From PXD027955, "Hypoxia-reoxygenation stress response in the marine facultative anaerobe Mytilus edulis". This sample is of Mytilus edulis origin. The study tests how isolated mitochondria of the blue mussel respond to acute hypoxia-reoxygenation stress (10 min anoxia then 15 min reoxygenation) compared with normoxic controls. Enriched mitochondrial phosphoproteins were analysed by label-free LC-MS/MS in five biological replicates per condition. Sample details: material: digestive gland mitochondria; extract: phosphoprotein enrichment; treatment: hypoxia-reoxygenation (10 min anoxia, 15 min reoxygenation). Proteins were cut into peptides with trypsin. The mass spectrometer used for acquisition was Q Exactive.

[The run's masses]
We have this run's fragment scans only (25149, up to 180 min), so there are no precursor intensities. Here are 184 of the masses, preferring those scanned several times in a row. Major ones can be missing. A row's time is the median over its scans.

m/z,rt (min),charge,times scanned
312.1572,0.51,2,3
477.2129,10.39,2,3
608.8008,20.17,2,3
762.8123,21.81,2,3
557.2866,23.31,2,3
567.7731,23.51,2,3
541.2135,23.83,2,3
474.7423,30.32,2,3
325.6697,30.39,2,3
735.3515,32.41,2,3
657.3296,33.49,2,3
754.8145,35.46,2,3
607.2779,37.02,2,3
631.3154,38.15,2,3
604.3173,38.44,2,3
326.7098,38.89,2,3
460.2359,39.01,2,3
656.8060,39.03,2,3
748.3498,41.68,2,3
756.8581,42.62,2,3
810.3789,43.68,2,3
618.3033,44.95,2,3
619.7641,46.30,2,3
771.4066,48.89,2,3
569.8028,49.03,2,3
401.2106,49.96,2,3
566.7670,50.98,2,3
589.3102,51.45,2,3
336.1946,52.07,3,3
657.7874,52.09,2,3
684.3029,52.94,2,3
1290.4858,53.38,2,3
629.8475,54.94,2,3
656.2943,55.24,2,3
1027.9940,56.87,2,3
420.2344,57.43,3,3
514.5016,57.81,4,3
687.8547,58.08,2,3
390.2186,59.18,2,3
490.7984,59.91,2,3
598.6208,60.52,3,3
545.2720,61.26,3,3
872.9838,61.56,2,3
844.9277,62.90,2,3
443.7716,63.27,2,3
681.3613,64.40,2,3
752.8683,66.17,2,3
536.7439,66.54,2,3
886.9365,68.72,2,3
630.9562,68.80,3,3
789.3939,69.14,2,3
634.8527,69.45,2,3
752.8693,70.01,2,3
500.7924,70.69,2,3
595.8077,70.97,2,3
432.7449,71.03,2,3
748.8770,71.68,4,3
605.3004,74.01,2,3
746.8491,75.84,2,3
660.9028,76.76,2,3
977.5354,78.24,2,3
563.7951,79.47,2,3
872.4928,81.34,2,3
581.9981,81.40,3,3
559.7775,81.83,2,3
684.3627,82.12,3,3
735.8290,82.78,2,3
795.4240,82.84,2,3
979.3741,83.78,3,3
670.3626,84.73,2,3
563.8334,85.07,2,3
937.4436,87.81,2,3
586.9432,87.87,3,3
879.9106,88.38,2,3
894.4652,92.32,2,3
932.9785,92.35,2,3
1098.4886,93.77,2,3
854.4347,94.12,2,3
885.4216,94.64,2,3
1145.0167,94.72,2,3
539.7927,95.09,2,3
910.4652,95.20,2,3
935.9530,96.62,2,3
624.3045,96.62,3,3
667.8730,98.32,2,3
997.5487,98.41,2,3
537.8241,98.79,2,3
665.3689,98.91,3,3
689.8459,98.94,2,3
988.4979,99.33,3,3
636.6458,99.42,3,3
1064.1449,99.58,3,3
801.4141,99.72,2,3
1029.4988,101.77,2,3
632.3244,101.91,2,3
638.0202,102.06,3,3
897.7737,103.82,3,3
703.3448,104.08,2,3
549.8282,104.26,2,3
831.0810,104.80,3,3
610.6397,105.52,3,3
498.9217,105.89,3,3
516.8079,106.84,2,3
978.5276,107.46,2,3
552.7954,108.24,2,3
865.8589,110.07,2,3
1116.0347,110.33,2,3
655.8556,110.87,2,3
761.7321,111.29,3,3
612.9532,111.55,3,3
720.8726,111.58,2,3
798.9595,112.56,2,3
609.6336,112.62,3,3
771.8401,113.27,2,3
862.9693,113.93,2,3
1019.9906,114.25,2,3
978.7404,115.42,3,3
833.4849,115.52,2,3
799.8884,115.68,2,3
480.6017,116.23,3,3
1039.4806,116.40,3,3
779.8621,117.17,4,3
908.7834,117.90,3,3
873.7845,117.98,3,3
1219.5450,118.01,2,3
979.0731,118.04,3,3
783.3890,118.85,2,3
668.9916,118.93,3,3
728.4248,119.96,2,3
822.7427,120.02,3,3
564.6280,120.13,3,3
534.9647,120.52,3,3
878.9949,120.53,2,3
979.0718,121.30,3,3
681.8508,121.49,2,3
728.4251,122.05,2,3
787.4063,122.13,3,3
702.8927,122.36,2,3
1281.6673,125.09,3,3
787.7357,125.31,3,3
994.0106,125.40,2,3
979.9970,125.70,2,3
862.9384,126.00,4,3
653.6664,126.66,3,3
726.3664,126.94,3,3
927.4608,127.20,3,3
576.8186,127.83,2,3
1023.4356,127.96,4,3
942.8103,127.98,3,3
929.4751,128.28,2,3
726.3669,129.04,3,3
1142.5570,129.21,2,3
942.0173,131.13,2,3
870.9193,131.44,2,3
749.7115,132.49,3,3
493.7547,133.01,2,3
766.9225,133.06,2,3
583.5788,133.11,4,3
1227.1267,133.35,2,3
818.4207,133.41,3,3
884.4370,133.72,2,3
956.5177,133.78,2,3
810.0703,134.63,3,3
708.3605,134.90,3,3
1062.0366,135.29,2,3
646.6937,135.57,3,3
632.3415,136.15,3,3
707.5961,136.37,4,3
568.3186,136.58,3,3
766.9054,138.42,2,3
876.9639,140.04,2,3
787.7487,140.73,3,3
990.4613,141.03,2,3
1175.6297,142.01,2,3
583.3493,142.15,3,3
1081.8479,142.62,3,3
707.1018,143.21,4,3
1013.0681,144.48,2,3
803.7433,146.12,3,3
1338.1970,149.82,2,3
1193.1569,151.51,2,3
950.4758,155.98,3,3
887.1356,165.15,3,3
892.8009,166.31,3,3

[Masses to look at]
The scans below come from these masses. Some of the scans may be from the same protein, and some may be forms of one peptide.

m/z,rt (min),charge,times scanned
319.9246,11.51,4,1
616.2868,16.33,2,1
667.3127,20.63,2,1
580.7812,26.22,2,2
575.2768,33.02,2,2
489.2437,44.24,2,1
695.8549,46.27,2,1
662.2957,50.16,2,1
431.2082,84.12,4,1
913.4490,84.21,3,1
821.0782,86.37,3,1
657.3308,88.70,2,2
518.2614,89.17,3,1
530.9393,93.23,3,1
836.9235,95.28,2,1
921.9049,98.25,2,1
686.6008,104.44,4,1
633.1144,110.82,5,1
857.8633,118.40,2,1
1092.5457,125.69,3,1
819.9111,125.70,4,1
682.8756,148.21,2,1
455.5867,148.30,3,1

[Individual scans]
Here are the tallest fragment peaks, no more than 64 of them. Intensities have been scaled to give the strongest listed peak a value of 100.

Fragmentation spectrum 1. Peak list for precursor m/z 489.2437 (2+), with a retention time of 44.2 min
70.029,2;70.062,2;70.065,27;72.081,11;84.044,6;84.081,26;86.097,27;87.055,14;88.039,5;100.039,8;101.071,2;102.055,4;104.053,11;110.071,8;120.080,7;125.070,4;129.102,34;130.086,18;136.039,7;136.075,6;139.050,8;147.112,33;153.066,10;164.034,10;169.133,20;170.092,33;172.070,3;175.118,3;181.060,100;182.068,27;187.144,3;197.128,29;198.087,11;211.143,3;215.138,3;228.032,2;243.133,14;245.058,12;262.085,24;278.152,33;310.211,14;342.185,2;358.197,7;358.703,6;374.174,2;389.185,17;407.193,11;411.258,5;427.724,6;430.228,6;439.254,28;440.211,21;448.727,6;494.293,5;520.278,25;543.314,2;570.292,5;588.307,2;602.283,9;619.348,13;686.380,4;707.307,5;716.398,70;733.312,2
Fragment matches: 147.112: y1 +K | 278.152: y2 +M | 407.193: y3 +E | 520.278: y4 +L | 619.348: y5 +V | 716.398: y6 +P | 358.703: y6^2+ | 262.085: b2 +NM[Oxidation] | 129.102: y1-H2O | 130.086: y1-NH3 | 389.185: y3-H2O | 198.087: b2-CH4SO | 245.058: b2-NH3 | 87.055: a1 | 310.211: int(PVL) | 374.174: int(LEM) | 439.254: int(PVLE) | 570.292: int(PVLEM) | 70.065: immonium P | 72.081: immonium V | 84.044: immonium E-H2O | 84.081: immonium K-NH3 | 86.097: immonium L/I | 102.055: immonium E | 104.053: immonium M
Proposed sequence: NM[Oxidation]PVLEMK (firm, 99%)
Source protein: Cytochrome c oxidase subunit 1 (COI, P41774)

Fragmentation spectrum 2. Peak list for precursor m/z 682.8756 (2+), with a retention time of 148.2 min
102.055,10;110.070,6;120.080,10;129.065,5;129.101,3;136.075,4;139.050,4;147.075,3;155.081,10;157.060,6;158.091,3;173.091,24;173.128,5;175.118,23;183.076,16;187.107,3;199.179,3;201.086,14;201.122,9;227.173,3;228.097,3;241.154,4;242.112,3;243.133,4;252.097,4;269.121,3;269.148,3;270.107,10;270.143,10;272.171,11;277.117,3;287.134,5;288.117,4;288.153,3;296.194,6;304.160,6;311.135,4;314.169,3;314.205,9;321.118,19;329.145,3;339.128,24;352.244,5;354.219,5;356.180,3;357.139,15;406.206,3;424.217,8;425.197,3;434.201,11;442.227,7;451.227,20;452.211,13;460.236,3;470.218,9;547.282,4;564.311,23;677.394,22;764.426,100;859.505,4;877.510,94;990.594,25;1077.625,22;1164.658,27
Fragment matches: 175.118: y1 +R | 304.160: y2 +E | 451.227: y3 +F | 564.311: y4 +L | 677.394: y5 +L | 764.426: y6 +S | 877.510: y7 +L | 990.594: y8 +L | 1077.625: y9 +S | 1164.658: y10 +S | 201.086: b2 +EA | 288.117: b3 +S | 158.091: y1-NH3 | 287.134: y2-NH3 | 434.201: y3-NH3 | 547.282: y4-NH3 | 859.505: y7-H2O | 183.076: b2-H2O | 270.107: b3-H2O | 357.139: b4-H2O | 470.218: b5-H2O | 102.055: a1 | 173.091: a2 | 173.128: int(SL-CO) | 199.179: int(LL-CO) | 201.122: int(SL) | 227.173: int(LL) | 270.143: int(SSL-H2O) | 277.117: int(FE) | 288.153: int(SSL) | 296.194: int(SLL-H2O) | 314.205: int(SLL) | 120.080: immonium F
Proposed sequence: EASSLLSLLFER (firm, 99%)
Source protein: Protein kinase C (MEDL_32027, A0A8S3SD67)

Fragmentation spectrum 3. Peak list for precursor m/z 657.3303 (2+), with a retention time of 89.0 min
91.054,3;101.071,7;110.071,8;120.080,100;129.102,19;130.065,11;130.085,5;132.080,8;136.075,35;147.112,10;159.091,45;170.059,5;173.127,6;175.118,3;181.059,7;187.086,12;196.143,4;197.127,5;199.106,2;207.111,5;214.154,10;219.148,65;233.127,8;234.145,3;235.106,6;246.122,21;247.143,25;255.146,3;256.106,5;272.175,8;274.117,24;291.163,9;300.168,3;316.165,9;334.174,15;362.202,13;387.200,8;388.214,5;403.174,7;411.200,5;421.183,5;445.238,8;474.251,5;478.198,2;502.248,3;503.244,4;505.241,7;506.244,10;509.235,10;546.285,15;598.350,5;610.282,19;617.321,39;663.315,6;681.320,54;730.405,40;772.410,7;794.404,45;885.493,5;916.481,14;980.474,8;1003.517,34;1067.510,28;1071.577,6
Fragment matches: 147.112: y1 +K | 234.145: y2 +S | 291.163: y3 +G | 362.202: y4 +A | 509.235: y5 +M[Oxidation] | 610.282: y6 +T | 681.320: y7 +A | 794.404: y8 +L | 980.474: y9 +W | 1067.510: y10 +S | 247.143: b2 +VF | 334.174: b3 +S | 129.102: y1-H2O | 130.085: y1-NH3 | 445.238: y5-CH4SO | 546.285: y6-CH4SO | 617.321: y7-CH4SO | 663.315: y7-H2O | 730.405: y8-CH4SO | 916.481: y9-CH4SO | 1003.517: y10-CH4SO | 316.165: b3-H2O | 502.248: b4-H2O | 219.148: a2 | 207.111: int(FS-CO) | 235.106: int(FS) | 246.122: int(SW-CO) | 256.106: int(SW-H2O) | 272.175: int(WL-CO) | 274.117: int(SW) | 300.168: int(WL) | 387.200: int(SWL) | 403.174: int(FSW-H2O) | 421.183: int(FSW) | 120.080: immonium F | 159.091: immonium W
Proposed sequence: VFSWLATM[Oxidation]AGSK (firm, 99%)
Source protein: Cytochrome c oxidase subunit 1 (COI, P41774)

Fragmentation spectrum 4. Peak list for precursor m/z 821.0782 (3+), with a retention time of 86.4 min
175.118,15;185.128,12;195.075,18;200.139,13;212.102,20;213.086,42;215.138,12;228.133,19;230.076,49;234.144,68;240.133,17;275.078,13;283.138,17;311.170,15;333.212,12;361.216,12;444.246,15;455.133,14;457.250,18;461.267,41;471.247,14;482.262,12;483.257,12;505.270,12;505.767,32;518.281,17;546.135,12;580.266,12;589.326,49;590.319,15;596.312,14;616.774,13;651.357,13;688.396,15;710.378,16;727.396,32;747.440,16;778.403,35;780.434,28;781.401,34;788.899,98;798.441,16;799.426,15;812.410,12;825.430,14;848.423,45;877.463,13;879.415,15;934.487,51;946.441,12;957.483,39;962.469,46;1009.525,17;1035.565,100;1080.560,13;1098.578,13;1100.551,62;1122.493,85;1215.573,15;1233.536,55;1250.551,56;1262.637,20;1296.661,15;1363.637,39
Fragment matches: 234.144: y2 +SK | 333.212: y3 +V | 461.267: y4 +Q | 589.326: y5 +Q | 688.396: y6 +V | 848.423: y7 +C[Carbamidomethyl] | 962.469: y8 +N | 1122.493: y9 +C[Carbamidomethyl] | 1250.551: y10 +Q | 1363.637: y11 +I | 727.396: b6 | 798.441: b7 +A | 1098.578: b10 +QTA | 444.246: y4-NH3 | 1233.536: y10-NH3 | 616.774: y10-H2O^2+ | 240.133: b2-NH3 | 482.262: b4-NH3 | 710.378: b6-NH3 | 781.401: b7-NH3 | 1009.525: b9-H2O | 505.270: b9-H2O^2+ | 1080.560: b10-H2O | 185.128: int(IA) | 200.139: int(VQ-CO) | 228.133: int(VQ) | 275.078: int(C[Carbamidomethyl]N)
Proposed sequence: QKLEDIAQTAIQC[Carbamidomethyl]NC[Carbamidomethyl]VQQVSK (firm, 99%)
Source protein: SCFD1 (MEDL_16854, A0A8S3R009)

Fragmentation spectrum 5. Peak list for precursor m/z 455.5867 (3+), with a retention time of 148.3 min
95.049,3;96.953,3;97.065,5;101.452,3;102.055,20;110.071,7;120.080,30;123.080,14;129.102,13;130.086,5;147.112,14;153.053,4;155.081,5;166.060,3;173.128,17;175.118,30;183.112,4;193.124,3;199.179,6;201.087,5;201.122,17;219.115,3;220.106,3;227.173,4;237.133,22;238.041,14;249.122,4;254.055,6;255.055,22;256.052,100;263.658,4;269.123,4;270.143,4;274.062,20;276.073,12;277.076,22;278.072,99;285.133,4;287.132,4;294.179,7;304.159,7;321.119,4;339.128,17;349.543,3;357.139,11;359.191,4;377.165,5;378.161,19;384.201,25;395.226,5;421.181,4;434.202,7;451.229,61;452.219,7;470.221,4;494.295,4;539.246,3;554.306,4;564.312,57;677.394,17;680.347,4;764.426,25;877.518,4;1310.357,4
Same neutral mass as scan 2, in a different charge state and at about the same time. Shared peaks include scan 2's b2, y1, y2, y3, y4, y5, y6 and y7.
Fragment matches: 175.118: y1 +R | 304.159: y2 +E | 451.229: y3 +F | 564.312: y4 +L | 677.394: y5 +L | 764.426: y6 +S | 877.518: y7 +L | 201.087: b2 +EA | 287.132: y2-NH3 | 434.202: y3-NH3 | 357.139: b4-H2O | 470.221: b5-H2O | 102.055: a1 | 359.191: int(ASSL) | 120.080: immonium F
Proposed sequence: EASSLLSLLFER (firm, 99%)
Source protein: Protein kinase C (MEDL_32027, A0A8S3SD67)

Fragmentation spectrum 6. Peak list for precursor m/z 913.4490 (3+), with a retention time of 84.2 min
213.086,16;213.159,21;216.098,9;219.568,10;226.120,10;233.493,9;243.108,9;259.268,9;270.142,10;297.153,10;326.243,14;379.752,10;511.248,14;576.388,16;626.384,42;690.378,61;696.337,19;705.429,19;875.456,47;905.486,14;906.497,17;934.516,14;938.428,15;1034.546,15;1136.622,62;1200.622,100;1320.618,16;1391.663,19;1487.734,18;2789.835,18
Fragment matches: 690.378: y6 | 875.456: y8 +GQ | 1200.622: y11 +PDL | 213.159: b2 +LV | 326.243: b3 +I | 576.388: b5 +LH | 705.429: b6 +E | 905.486: b8 +EA | 1034.546: b9 +E | 1320.618: b12 +DGN | 1391.663: b13 +A | 696.337: b13^2+ | 626.384: y6-CH4SO | 1136.622: y11-CH4SO | 213.086: int(PD) | 226.120: int(QP) | 243.108: int(GNA) | 511.248: int(PDLGQ)
Proposed sequence: LVILHEEAEDGNAM[Oxidation]PDLGQPVM[Oxidation]TVK (good, 90%)
Source protein: Vinculin (MEDL_36978, A0A8S3SU55)

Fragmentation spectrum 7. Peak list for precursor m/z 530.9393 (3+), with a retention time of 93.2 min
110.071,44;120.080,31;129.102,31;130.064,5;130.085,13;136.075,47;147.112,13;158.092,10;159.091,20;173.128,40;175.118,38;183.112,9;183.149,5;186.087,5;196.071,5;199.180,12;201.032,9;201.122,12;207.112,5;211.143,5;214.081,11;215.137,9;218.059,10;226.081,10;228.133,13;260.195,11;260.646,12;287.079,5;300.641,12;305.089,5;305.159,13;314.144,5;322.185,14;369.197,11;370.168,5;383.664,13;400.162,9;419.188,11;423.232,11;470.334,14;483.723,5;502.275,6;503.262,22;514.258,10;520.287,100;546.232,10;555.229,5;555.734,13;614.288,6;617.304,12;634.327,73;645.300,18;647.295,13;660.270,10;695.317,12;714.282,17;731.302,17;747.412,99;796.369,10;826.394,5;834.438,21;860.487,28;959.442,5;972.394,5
Fragment matches: 175.118: y1 +R | 322.185: y2 +F | 423.232: y3 +T | 520.287: y4 +P | 260.646: y4^2+ | 634.327: y5 +N | 747.412: y6 +L | 860.487: y7 +I | 218.059: b2 +GC[Carbamidomethyl] | 305.089: b3 +S | 546.232: b5 +LQ | 660.270: b6 +N | 158.092: y1-NH3 | 305.159: y2-NH3 | 502.275: y4-H2O | 503.262: y4-NH3 | 617.304: y5-NH3 | 287.079: b3-H2O | 400.162: b4-H2O | 714.282: b7-NH3 | 173.128: int(SL-CO) | 183.112: int(SL-H2O) | 186.087: int(NA) | 201.122: int(SL) | 228.133: int(LN) | 314.144: int(QNA) | 120.080: immonium F
Proposed sequence: GC[Carbamidomethyl]SLQNAILNPTFR (firm, 99%)
Source protein: HSPA4 (MEDL_61078, A0A8S3UTD7)

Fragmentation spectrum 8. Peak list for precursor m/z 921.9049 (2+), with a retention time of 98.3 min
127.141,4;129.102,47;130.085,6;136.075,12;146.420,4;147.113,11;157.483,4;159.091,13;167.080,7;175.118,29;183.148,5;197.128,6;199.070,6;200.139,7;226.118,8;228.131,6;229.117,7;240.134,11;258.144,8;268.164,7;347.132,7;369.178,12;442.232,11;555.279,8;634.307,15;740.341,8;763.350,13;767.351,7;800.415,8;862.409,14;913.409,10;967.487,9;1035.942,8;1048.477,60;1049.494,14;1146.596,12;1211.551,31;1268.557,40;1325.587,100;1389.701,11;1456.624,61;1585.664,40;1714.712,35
Fragment matches: 175.118: y1 +R | 634.307: y4 +SWW | 763.350: y5 +E | 862.409: y6 +V | 1048.477: y8 +GE | 1211.551: y9 +Y | 1268.557: y10 +G | 1325.587: y11 +G | 1456.624: y12 +M | 1585.664: y13 +E | 1714.712: y14 +E | 258.144: b2 +KE | 240.134: b2-H2O | 369.178: b3-H2O | 229.117: int(EV) | 136.075: immonium Y | 159.091: immonium W
Proposed sequence: KEEMGGYGEVESWWR (firm, 99%)
Source protein: Cytochrome c oxidase subunit 1 (COI, P41774)

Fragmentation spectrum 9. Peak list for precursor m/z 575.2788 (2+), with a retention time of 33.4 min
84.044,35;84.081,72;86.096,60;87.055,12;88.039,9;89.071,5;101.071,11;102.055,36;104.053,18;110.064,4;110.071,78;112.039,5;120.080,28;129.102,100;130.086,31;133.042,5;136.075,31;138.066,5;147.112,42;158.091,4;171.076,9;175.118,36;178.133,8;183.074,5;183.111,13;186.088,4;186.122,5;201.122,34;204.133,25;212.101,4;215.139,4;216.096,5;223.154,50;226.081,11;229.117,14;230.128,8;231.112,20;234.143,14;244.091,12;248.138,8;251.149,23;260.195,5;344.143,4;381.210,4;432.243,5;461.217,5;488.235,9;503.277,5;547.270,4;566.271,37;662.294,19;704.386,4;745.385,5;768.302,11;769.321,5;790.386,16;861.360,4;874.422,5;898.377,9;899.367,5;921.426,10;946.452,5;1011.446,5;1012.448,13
Fragment matches: 147.112: y1 +K | 204.133: y2 +G | 432.243: y4 +LD | 547.270: y5 +D | 662.294: y6 +D | 790.386: y7 +K | 921.426: y8 +M | 461.217: y8^2+ | 229.117: b2 +EV | 129.102: y1-H2O | 130.086: y1-NH3 | 186.122: y2-H2O | 102.055: a1 | 201.122: a2 | 566.271: prec-H2O^2+ | 344.143: int(DDL) | 84.044: immonium E-H2O | 84.081: immonium K-NH3 | 86.096: immonium L/I | 88.039: immonium D | 104.053: immonium M
Proposed sequence: EVMKDDLDGK (firm, 99%)
Source protein: Inositol phosphatase domain-containing protein (MEDL_62838, A0A8S3V3Z9)

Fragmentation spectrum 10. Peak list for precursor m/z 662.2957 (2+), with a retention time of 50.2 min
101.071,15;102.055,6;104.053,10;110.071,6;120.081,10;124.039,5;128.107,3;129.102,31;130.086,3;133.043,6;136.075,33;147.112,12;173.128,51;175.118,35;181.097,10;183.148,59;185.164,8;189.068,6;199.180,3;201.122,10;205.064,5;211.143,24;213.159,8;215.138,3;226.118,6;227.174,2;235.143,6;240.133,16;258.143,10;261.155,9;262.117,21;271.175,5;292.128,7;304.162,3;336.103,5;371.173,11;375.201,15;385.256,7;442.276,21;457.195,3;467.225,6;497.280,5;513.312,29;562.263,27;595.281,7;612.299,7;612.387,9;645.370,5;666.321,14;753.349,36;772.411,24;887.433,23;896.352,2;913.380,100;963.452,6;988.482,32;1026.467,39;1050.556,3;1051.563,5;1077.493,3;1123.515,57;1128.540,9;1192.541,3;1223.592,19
Fragment matches: 175.118: y1 +R | 385.256: y3 +PI | 442.276: y4 +G | 513.312: y5 +A | 772.411: y7 +C[Carbamidomethyl]V | 887.433: y8 +D | 988.482: y9 +T | 1192.541: y11 +GM[Oxidation] | 189.068: b2 +MG | 336.103: b3 +M[Oxidation] | 271.175: y2-NH3 | 1128.540: y11-CH4SO | 226.118: int(AGP) | 104.053: immonium M | 133.043: immonium C(cam)
Proposed sequence: MGM[Oxidation]TDC[Carbamidomethyl]VAGPIR (good, 95%); alternatively M[Oxidation]GMTDC[Carbamidomethyl]VAGPIR (speculative, 5%)
Source protein: Protein kinase C (MEDL_32027, A0A8S3SD67)
Probable co-eluting peptide: TVPLC[Carbamidomethyl]SAQYER/2 at m/z 662.32, with 201.122: b2 | 304.162: y2 | 467.225: y3 | 595.281: y4 | 666.321: y5 | 753.349: y6 | 913.380: y7 | 1026.467: y8 | 1123.515: y9

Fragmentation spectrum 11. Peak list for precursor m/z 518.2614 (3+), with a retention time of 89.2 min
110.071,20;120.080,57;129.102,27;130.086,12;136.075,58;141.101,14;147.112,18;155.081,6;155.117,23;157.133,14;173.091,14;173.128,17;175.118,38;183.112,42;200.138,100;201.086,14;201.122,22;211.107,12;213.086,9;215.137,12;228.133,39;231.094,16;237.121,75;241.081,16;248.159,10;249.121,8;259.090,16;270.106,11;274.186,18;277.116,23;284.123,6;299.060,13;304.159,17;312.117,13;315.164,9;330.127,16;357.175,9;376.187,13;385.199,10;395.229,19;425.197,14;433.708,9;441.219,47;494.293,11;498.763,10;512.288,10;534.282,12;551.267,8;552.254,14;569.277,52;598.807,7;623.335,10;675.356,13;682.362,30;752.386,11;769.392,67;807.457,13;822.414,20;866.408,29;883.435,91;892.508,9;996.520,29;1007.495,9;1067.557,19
Fragment matches: 175.118: y1 +R | 304.159: y2 +E | 441.219: y3 +H | 569.277: y4 +Q | 682.362: y5 +L | 769.392: y6 +S | 385.199: y6^2+ | 883.435: y7 +N | 996.520: y8 +L | 498.763: y8^2+ | 1067.557: y9 +A | 534.282: y9^2+ | 598.807: y10^2+ +E | 228.133: b2 +NL | 357.175: b3 +E | 551.267: y4-H2O | 552.254: y4-NH3 | 866.408: y7-NH3 | 433.708: y7-NH3^2+ | 211.107: b2-NH3 | 200.138: a2 | 173.091: int(EA-CO) | 173.128: int(SL-CO) | 183.112: int(SL-H2O) | 201.086: int(EA) | 201.122: int(SL) | 231.094: int(EE-CO) | 241.081: int(EE-H2O) | 259.090: int(EE) | 312.117: int(EEA-H2O) | 315.164: int(LNS) | 330.127: int(EEA) | 110.071: immonium H
Proposed sequence: NLEEALNSLQHER (firm, 99%)
Source protein: BICD (MEDL_60630, A0A8S3V3Q7)

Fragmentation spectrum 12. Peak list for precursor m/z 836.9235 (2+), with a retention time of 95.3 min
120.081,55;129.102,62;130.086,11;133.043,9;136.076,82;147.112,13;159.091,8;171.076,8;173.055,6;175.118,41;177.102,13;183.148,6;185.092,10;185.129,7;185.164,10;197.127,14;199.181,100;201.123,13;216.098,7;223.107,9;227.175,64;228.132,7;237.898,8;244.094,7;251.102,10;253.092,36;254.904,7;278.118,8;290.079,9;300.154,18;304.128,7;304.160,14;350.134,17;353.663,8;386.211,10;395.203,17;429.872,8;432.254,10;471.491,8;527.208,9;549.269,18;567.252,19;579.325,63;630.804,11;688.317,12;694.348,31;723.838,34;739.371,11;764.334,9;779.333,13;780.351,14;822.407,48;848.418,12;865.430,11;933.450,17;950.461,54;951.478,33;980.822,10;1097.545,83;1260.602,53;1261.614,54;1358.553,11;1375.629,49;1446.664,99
Fragment matches: 175.118: y1 +R | 304.160: y2 +E | 432.254: y3 +K | 579.325: y4 +F | 694.348: y5 +D | 822.407: y6 +Q | 950.461: y7 +Q | 1097.545: y8 +F | 549.269: y8^2+ | 1260.602: y9 +Y | 630.804: y9^2+ | 1375.629: y10 +D | 688.317: y10^2+ | 1446.664: y11 +A | 723.838: y11^2+ | 227.175: b2 +IL | 933.450: y7-NH3 | 199.181: a2 | 185.129: int(LA) | 216.098: int(QD-CO) | 244.094: int(QD) | 300.154: int(LAD) | 350.134: int(ADY) | 567.252: int(YFQQ) | 120.081: immonium F | 136.076: immonium Y | 1261.614: y9 M+1
Proposed sequence: ILADYFQQDFKER (firm, 99%)
Source protein: HSPA4 (MEDL_61078, A0A8S3UTD7)

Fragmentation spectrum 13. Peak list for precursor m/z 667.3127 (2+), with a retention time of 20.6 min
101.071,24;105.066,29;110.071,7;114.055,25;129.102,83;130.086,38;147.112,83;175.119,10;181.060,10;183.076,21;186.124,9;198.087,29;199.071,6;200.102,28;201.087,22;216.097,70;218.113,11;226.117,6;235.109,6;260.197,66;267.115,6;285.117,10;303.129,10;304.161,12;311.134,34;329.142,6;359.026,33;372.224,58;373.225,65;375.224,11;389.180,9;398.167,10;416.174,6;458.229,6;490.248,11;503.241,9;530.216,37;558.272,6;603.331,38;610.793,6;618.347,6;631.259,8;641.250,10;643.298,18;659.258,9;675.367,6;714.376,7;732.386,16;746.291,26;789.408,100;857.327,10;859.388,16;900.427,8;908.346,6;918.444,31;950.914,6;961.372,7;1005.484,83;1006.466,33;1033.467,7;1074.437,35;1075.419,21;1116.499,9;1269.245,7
Fragment matches: 147.112: y1 +K | 260.197: y2 +I | 375.224: y3 +D | 490.248: y4 +D | 618.347: y5 +K | 675.367: y6 +G | 732.386: y7 +G | 789.408: y8 +G | 918.444: y9 +E | 1005.484: y10 +S | 503.241: y10^2+ | 610.793: y12^2+ +SQ | 114.055: b1 +[Acetyl]-A | 201.087: b2 +S | 329.142: b3 +Q | 416.174: b4 +S | 659.258: b7 +EGG | 1074.437: b11 | 129.102: y1-H2O | 130.086: y1-NH3 | 714.376: y7-H2O | 900.427: y9-H2O | 1116.499: y11-NH3 | 558.272: y11-H2O^2+ | 183.076: b2-H2O | 311.134: b3-H2O | 398.167: b4-H2O | 641.250: b7-H2O | 186.124: int(GK) | 198.087: int(SQ-H2O) | 216.097: int(SQ) | 285.117: int(SQS-H2O) | 303.129: int(SQS) | 101.071: immonium Q
Proposed sequence: [Acetyl]-ASQSEGGGKDDIK (firm, 99%)
Source protein: Dystrophia myotonica WD repeat-containing protein,WD repeat-containing protein 20 (MEDL_24678, A0A8S3RNL4)

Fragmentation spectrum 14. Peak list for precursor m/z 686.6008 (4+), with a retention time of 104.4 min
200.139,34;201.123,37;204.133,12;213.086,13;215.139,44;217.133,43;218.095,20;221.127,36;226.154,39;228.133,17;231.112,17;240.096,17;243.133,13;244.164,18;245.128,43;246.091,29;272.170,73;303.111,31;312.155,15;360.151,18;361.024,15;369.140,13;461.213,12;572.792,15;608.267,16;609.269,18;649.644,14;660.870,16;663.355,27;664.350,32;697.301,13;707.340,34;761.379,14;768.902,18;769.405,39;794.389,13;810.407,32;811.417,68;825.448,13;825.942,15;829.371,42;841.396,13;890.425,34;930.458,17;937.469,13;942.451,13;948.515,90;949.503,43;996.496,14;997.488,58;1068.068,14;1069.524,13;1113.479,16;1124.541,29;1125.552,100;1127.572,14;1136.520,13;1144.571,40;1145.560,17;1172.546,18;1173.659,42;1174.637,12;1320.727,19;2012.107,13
Fragment matches: 204.133: y2 +GK | 948.515: y8 | 1173.659: y10 +PK | 1320.727: y11 +F | 660.870: y11^2+ | 768.902: y13^2+ +TD | 825.448: y14^2+ +L | 608.267: b5 | 707.340: b6 +V | 231.112: b2-H2O | 221.127: a2 | 609.269: b5 M+1 | 769.405: y13^2+ M+1 | 825.942: y14^2+ M+1
Proposed sequence: FTDPFVQQELTDFPKPYKVEQGK selected as M+2 (fair, 80%)
Source protein: HSPA4 (MEDL_61078, A0A8S3UTD7), if the peptide is right

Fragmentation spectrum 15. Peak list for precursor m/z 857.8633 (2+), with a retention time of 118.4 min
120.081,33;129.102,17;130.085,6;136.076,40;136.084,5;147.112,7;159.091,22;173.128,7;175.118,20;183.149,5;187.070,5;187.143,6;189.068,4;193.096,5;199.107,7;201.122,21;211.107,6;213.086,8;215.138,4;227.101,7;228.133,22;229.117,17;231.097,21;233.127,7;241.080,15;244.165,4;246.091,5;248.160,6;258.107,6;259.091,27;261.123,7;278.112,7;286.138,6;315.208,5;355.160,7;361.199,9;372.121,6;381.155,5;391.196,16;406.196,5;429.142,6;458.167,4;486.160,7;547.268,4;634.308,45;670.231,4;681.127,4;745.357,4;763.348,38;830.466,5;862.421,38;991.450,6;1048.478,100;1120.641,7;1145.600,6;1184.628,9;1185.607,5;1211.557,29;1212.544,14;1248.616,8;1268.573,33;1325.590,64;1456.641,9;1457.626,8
Compared with scan 8, the neutral mass is about 128.08 Da lighter. Shared peaks include that scan's y4, y5, y6, y8, y9, y10, y11 and y12.
Fragment matches: 175.118: y1 +R | 361.199: y2 +W | 547.268: y3 +W | 634.308: y4 +S | 763.348: y5 +E | 862.421: y6 +V | 991.450: y7 +E | 1048.478: y8 +G | 1211.557: y9 +Y | 1268.573: y10 +G | 1325.590: y11 +G | 1456.641: y12 +M | 259.091: b2 +EE | 241.080: b2-H2O | 372.121: b3-H2O | 429.142: b4-H2O | 486.160: b5-H2O | 231.097: a2 | 187.070: int(GE) | 189.068: int(MG) | 201.122: int(EV-CO) | 211.107: int(EV-H2O) | 229.117: int(EV) | 246.091: int(MGG) | 278.112: int(GGY) | 286.138: int(GEV) | 136.076: immonium Y | 159.091: immonium W
Proposed sequence: EEMGGYGEVESWWR (firm, 99%)
Source protein: Cytochrome c oxidase subunit 1 (COI, P41774)

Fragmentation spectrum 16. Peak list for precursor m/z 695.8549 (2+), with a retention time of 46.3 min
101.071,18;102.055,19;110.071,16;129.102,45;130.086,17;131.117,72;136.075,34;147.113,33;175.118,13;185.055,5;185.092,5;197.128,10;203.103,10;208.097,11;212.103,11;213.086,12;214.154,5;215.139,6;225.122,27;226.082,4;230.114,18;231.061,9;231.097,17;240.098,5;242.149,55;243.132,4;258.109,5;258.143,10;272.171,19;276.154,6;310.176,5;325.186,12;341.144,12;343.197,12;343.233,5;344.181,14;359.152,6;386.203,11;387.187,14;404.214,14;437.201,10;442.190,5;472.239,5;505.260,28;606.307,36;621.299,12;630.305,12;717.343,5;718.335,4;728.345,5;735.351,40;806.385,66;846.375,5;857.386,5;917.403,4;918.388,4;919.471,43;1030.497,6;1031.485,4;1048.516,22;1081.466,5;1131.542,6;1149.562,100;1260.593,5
Fragment matches: 147.113: y1 +K | 276.154: y2 +E | 404.214: y3 +Q | 505.260: y4 +T | 606.307: y5 +T | 735.351: y6 +E | 806.385: y7 +A | 919.471: y8 +L | 1048.516: y9 +E | 1149.562: y10 +T | 242.149: b2 +LQ | 343.197: b3 +T | 472.239: b4 +E | 129.102: y1-H2O | 130.086: y1-NH3 | 258.143: y2-H2O | 386.203: y3-H2O | 387.187: y3-NH3 | 717.343: y6-H2O | 1030.497: y9-H2O | 1031.485: y9-NH3 | 1131.542: y10-H2O | 1260.593: y11-NH3 | 630.305: y11-H2O^2+ | 225.122: b2-NH3 | 325.186: b3-H2O | 214.154: a2 | 185.092: int(TT-H2O) | 203.103: int(TT) | 212.103: int(QT-H2O) | 213.086: int(TE-H2O) | 215.139: int(EL-CO) | 230.114: int(QT) | 231.097: int(TE) | 240.098: int(QE-H2O) | 243.132: int(EL) | 258.109: int(QE) | 341.144: int(QTE-H2O) | 344.181: int(TEL) | 359.152: int(QTE) | 101.071: immonium Q | 102.055: immonium E
Proposed sequence: LQTELAETTQEK (firm, 99%)
Source protein: BICD (MEDL_60630, A0A8S3V3Q7)

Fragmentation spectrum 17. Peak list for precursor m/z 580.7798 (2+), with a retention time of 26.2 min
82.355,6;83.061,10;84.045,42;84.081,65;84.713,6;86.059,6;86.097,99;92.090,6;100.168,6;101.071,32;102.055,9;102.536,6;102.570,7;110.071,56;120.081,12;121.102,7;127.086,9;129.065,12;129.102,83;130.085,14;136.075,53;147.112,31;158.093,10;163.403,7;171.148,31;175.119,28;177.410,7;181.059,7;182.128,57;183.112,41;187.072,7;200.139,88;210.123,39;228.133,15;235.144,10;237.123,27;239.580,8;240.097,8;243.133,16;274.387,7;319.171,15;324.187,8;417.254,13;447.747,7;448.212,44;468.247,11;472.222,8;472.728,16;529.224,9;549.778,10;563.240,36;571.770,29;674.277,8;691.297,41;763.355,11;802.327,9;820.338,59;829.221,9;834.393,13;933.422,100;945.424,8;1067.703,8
Fragment matches: 175.119: y1 +R | 319.171: y3 +GS | 448.212: y4 +E | 563.240: y5 +D | 691.297: y6 +Q | 820.338: y7 +E | 933.422: y8 +L | 228.133: b2 +QV | 158.093: y1-NH3 | 674.277: y6-NH3 | 802.327: y7-H2O | 210.123: b2-H2O | 324.187: b3-NH3 | 101.071: a1 | 200.139: a2 | 571.770: prec-H2O^2+ | 187.072: int(EG) | 243.133: int(LE) | 84.045: immonium E-H2O | 86.097: immonium L/I | 102.055: immonium E
Proposed sequence: QVLEQDEGSR (firm, 99%)
Source protein: FRS2 (MEDL_24767, A0A8S3RWE6)

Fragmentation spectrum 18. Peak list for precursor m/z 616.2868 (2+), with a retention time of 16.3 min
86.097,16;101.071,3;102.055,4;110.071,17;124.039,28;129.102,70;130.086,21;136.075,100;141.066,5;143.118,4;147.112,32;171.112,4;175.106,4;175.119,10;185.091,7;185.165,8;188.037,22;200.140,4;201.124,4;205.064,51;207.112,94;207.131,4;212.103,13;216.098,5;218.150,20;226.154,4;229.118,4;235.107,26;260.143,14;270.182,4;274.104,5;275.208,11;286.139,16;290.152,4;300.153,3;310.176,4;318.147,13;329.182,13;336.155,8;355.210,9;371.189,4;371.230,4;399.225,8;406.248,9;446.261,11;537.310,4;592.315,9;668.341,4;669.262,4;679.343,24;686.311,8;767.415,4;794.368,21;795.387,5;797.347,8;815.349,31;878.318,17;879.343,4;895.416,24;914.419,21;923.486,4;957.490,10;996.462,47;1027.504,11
Fragment matches: 147.112: y1 +K | 218.150: y2 +A | 355.210: y3 +H | 686.311: y6 +ESD | 815.349: y7 +E | 914.419: y8 +V | 1027.504: y9 +I | 205.064: b2 +GM[Oxidation] | 318.147: b3 +I | 129.102: y1-H2O | 130.086: y1-NH3 | 200.140: y2-H2O | 201.124: y2-NH3 | 797.347: y7-H2O | 141.066: b2-CH4SO | 290.152: a3 | 86.097: immonium L/I | 102.055: immonium E | 110.071: immonium H
Proposed sequence: GM[Oxidation]IVEESDHAK (firm, 99%)
Source protein: FARP2 (MEDL_32706, A0A8S3SE99)

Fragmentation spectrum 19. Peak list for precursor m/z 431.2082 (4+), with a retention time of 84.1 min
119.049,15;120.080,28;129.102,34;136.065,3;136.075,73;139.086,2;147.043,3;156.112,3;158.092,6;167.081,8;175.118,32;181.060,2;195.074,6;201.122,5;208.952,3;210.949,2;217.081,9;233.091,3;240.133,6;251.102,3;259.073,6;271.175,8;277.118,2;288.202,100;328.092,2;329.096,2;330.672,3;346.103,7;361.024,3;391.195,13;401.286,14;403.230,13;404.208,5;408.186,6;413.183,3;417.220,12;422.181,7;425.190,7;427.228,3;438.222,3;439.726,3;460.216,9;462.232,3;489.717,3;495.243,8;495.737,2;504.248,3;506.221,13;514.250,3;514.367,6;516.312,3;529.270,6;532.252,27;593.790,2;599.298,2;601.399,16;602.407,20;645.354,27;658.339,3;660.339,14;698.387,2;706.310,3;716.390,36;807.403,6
Fragment matches: 175.118: y1 +R | 288.202: y2 +L | 403.230: y3 +D | 645.354: y5 +LE | 716.390: y6 +A | 427.228: y7^2+ +H | 529.270: y9^2+ +FG | 593.790: y10^2+ +E | 158.092: y1-NH3 | 271.175: y2-NH3 | 698.387: y6-H2O | 251.102: a2 | 277.118: int(EF) | 462.232: int(KEFG) | 120.080: immonium F | 136.075: immonium Y
Proposed sequence: YDEKEFGHALEDLR (firm, 98%)
Source protein: BICD (MEDL_60630, A0A8S3V3Q7)

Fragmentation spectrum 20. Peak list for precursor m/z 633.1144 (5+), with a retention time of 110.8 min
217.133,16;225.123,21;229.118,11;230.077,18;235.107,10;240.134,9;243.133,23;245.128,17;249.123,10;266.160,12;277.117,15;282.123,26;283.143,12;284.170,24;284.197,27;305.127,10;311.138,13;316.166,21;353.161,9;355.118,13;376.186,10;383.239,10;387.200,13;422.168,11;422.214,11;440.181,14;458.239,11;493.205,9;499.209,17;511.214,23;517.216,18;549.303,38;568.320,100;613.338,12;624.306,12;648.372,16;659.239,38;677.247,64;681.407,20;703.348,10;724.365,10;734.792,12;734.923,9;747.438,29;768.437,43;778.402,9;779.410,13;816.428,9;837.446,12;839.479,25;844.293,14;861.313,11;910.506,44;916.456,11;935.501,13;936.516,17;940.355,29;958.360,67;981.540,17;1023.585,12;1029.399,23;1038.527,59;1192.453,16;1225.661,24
Fragment matches: 284.170: y2 +HK | 383.239: y3 +V | 568.320: y5 +GQ | 681.407: y6 +I | 768.437: y7 +S | 839.479: y8 +A | 910.506: y9 +A | 981.540: y10 +A | 1225.661: y12 +PF | 613.338: y12^2+ | 916.456: y17^2+ | 243.133: b2 +EL | 266.160: y2-H2O | 225.123: b2-H2O | 511.214: b5-H2O | 316.166: int(PFA) | 387.200: int(PFAA) | 422.214: int(GQVH) | 458.239: int(PFAAA)
Proposed sequence: ELGNDWQDKLESFDEKPFAAASIGQVHK selected as M+2 (good, 85%)
Source protein: ADCK (MEDL_39351, A0A8S3SXF7)

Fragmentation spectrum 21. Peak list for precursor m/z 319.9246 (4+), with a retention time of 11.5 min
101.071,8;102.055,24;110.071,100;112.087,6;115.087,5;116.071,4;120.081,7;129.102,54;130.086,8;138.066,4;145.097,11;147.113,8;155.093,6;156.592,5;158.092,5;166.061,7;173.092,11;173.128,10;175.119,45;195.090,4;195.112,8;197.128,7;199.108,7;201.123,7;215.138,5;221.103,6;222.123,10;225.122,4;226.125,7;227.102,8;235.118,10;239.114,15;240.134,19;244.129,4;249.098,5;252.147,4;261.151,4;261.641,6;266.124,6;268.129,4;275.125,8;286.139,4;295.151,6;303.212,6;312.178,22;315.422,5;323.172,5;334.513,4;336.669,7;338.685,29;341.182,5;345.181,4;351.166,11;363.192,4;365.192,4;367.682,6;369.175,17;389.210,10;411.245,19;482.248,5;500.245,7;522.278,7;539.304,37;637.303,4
Fragment matches: 175.119: y1 +R | 312.178: y2 +H | 156.592: y2^2+ | 411.245: y3 +V | 539.304: y4 +Q | 338.685: y5^2+ +H | 226.125: y5^3+ | 389.210: y6^2+ +T | 158.092: y1-NH3 | 295.151: y2-NH3 | 522.278: y4-NH3 | 261.641: y4-NH3^2+ | 240.134: b2-H2O | 369.175: b3-H2O | 102.055: a1 | 315.422: prec-H2O^4+ | 197.128: int(LT-H2O) | 215.138: int(LT) | 221.103: int(TH-H2O) | 239.114: int(TH) | 266.124: int(HQ) | 365.192: int(HQV) | 101.071: immonium Q | 110.071: immonium H | 112.087: immonium R-NH3
Proposed sequence: EKELTHQVHR (firm, 99%)
Source protein: Vinculin (MEDL_36978, A0A8S3SU55)

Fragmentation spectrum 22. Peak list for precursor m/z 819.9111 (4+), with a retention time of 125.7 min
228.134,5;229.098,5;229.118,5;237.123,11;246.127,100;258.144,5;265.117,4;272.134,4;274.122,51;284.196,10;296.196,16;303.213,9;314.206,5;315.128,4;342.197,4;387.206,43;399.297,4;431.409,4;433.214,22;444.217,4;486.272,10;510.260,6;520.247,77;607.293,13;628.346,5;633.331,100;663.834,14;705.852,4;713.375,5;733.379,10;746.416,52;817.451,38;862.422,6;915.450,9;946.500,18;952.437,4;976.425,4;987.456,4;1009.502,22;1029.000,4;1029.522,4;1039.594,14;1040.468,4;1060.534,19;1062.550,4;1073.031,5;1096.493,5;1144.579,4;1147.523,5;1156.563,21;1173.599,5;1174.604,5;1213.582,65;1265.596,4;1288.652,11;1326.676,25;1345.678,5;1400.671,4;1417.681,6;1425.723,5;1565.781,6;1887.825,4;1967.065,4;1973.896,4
Fragment matches: 433.214: y4 | 520.247: y5 +S | 633.331: y6 +I | 746.416: y7 +I | 817.451: y8 +A | 946.500: y9 +E | 1060.534: y10 +N | 1288.652: y12 +DL | 1417.681: y13 +E | 274.122: b2 +C[Carbamidomethyl]I | 387.206: b3 +L | 486.272: b4 +V | 628.346: b6 +AA | 1265.596: b22^2+ | 272.134: y2-NH3 | 1400.671: y13-NH3 | 1156.563: b20-H2O^2+ | 246.127: a2 | 228.134: int(LN) | 229.118: int(DL) | 258.144: int(EK) | 284.196: int(LVA) | 296.196: int(IIS-H2O) | 314.206: int(IIS) | 315.128: int(NEA)
Proposed sequence: C[Carbamidomethyl]ILVAASSQEEKDKWIEDLNEAIISSGNR selected as M+1 (firm, 98%)
Source protein: FARP2 (MEDL_32706, A0A8S3SE99)

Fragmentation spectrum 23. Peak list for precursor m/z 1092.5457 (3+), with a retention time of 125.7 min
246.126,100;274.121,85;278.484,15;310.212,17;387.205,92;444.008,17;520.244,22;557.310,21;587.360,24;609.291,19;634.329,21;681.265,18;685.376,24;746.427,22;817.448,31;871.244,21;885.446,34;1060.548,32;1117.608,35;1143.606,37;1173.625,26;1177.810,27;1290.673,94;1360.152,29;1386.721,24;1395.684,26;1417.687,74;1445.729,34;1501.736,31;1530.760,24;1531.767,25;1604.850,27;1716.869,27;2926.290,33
Fragment matches: 520.244: y5 | 746.427: y7 +II | 817.448: y8 +A | 1060.548: y10 +NE | 1173.625: y11 +L | 1417.687: y13 +ED | 1530.760: y14 +I | 1716.869: y15 +W | 1360.152: y24^2+ | 1395.684: y25^2+ +A | 1501.736: y27^2+ +LV | 274.121: b2 +C[Carbamidomethyl]I | 387.205: b3 +L | 557.310: b5 +VA | 246.126: a2 | 1531.767: y14 M+1
Proposed sequence: C[Carbamidomethyl]ILVAASSQEEKDKWIEDLNEAIISSGNR (good, 90%)
Source protein: FARP2 (MEDL_32706, A0A8S3SE99)

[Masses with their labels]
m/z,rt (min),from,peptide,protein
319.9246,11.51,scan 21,EKELTHQVHR,Vinculin (A0A8S3SU55)
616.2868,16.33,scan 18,GM[Oxidation]IVEESDHAK,FARP2 (A0A8S3SE99)
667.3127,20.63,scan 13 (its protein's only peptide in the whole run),[Acetyl]-ASQSEGGGKDDIK,"Dystrophia myotonica WD repeat-containing protein,WD repeat-containing protein 20 (A0A8S3RNL4) (rests on one peptide)"
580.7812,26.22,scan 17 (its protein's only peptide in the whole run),QVLEQDEGSR,FRS2 (A0A8S3RWE6) (rests on one peptide)
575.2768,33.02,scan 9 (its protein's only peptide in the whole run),EVMKDDLDGK,Inositol phosphatase domain-containing protein (A0A8S3V3Z9) (rests on one peptide)
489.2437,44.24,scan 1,NM[Oxidation]PVLEMK,COI
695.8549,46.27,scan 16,LQTELAETTQEK,BICD (A0A8S3V3Q7)
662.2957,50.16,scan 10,MGM[Oxidation]TDC[Carbamidomethyl]VAGPIR (site uncertain),Protein kinase C (A0A8S3SD67)
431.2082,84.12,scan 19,YDEKEFGHALEDLR,BICD (A0A8S3V3Q7)
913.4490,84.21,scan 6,LVILHEEAEDGNAM[Oxidation]PDLGQPVM[Oxidation]TVK,Vinculin (A0A8S3SU55)
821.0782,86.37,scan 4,QKLEDIAQTAIQC[Carbamidomethyl]NC[Carbamidomethyl]VQQVSK,SCFD1 (A0A8S3R009)
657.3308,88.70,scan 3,VFSWLATM[Oxidation]AGSK,COI
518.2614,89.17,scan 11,NLEEALNSLQHER,BICD (A0A8S3V3Q7)
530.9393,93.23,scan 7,GC[Carbamidomethyl]SLQNAILNPTFR,HSPA4 (A0A8S3UTD7)
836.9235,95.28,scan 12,ILADYFQQDFKER,HSPA4 (A0A8S3UTD7)
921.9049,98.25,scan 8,KEEMGGYGEVESWWR,COI
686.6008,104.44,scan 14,FTDPFVQQELTDFPKPYKVEQGK selected as M+2 (uncertain),"HSPA4 (A0A8S3UTD7), if the peptide is right"
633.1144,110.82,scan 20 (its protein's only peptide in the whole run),ELGNDWQDKLESFDEKPFAAASIGQVHK selected as M+2,ADCK (A0A8S3SXF7) (rests on one peptide)
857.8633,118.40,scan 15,EEMGGYGEVESWWR,COI
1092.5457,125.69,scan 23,C[Carbamidomethyl]ILVAASSQEEKDKWIEDLNEAIISSGNR,FARP2 (A0A8S3SE99)
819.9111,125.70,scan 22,C[Carbamidomethyl]ILVAASSQEEKDKWIEDLNEAIISSGNR selected as M+1,FARP2 (A0A8S3SE99)
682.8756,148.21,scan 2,EASSLLSLLFER,Protein kinase C (A0A8S3SD67)
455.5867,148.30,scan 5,EASSLLSLLFER,Protein kinase C (A0A8S3SD67)

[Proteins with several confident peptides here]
- Scans 1, 3, 8 and 15: 4 peptides of Cytochrome c oxidase subunit 1 (COI, P41774). These scans cover residues 7-21, 188-195 and 338-349 of its 551 residues.
- Scans 2, 5 and 10: 2 peptides of Protein kinase C (MEDL_32027, A0A8S3SD67). These scans cover residues 611-622 and 628-639 of its 713 residues.
- Scans 6 and 21: 2 peptides of Vinculin (MEDL_36978, A0A8S3SU55). These scans cover residues 23-47 and 178-187 of its 251 residues.
- Scans 7 and 12: 2 peptides of HSPA4 (MEDL_61078, A0A8S3UTD7). These scans cover residues 242-254 and 378-391 of its 712 residues. Scan 14 may belong here too.
- Scans 11, 16 and 19: 3 peptides of BICD (MEDL_60630, A0A8S3V3Q7). These scans cover residues 21-32, 231-243 and 462-475 of its 801 residues.
- Scans 18, 22 and 23: 2 peptides of FARP2 (MEDL_32706, A0A8S3SE99). These scans cover residues 324-334 and 349-377 of its 555 residues.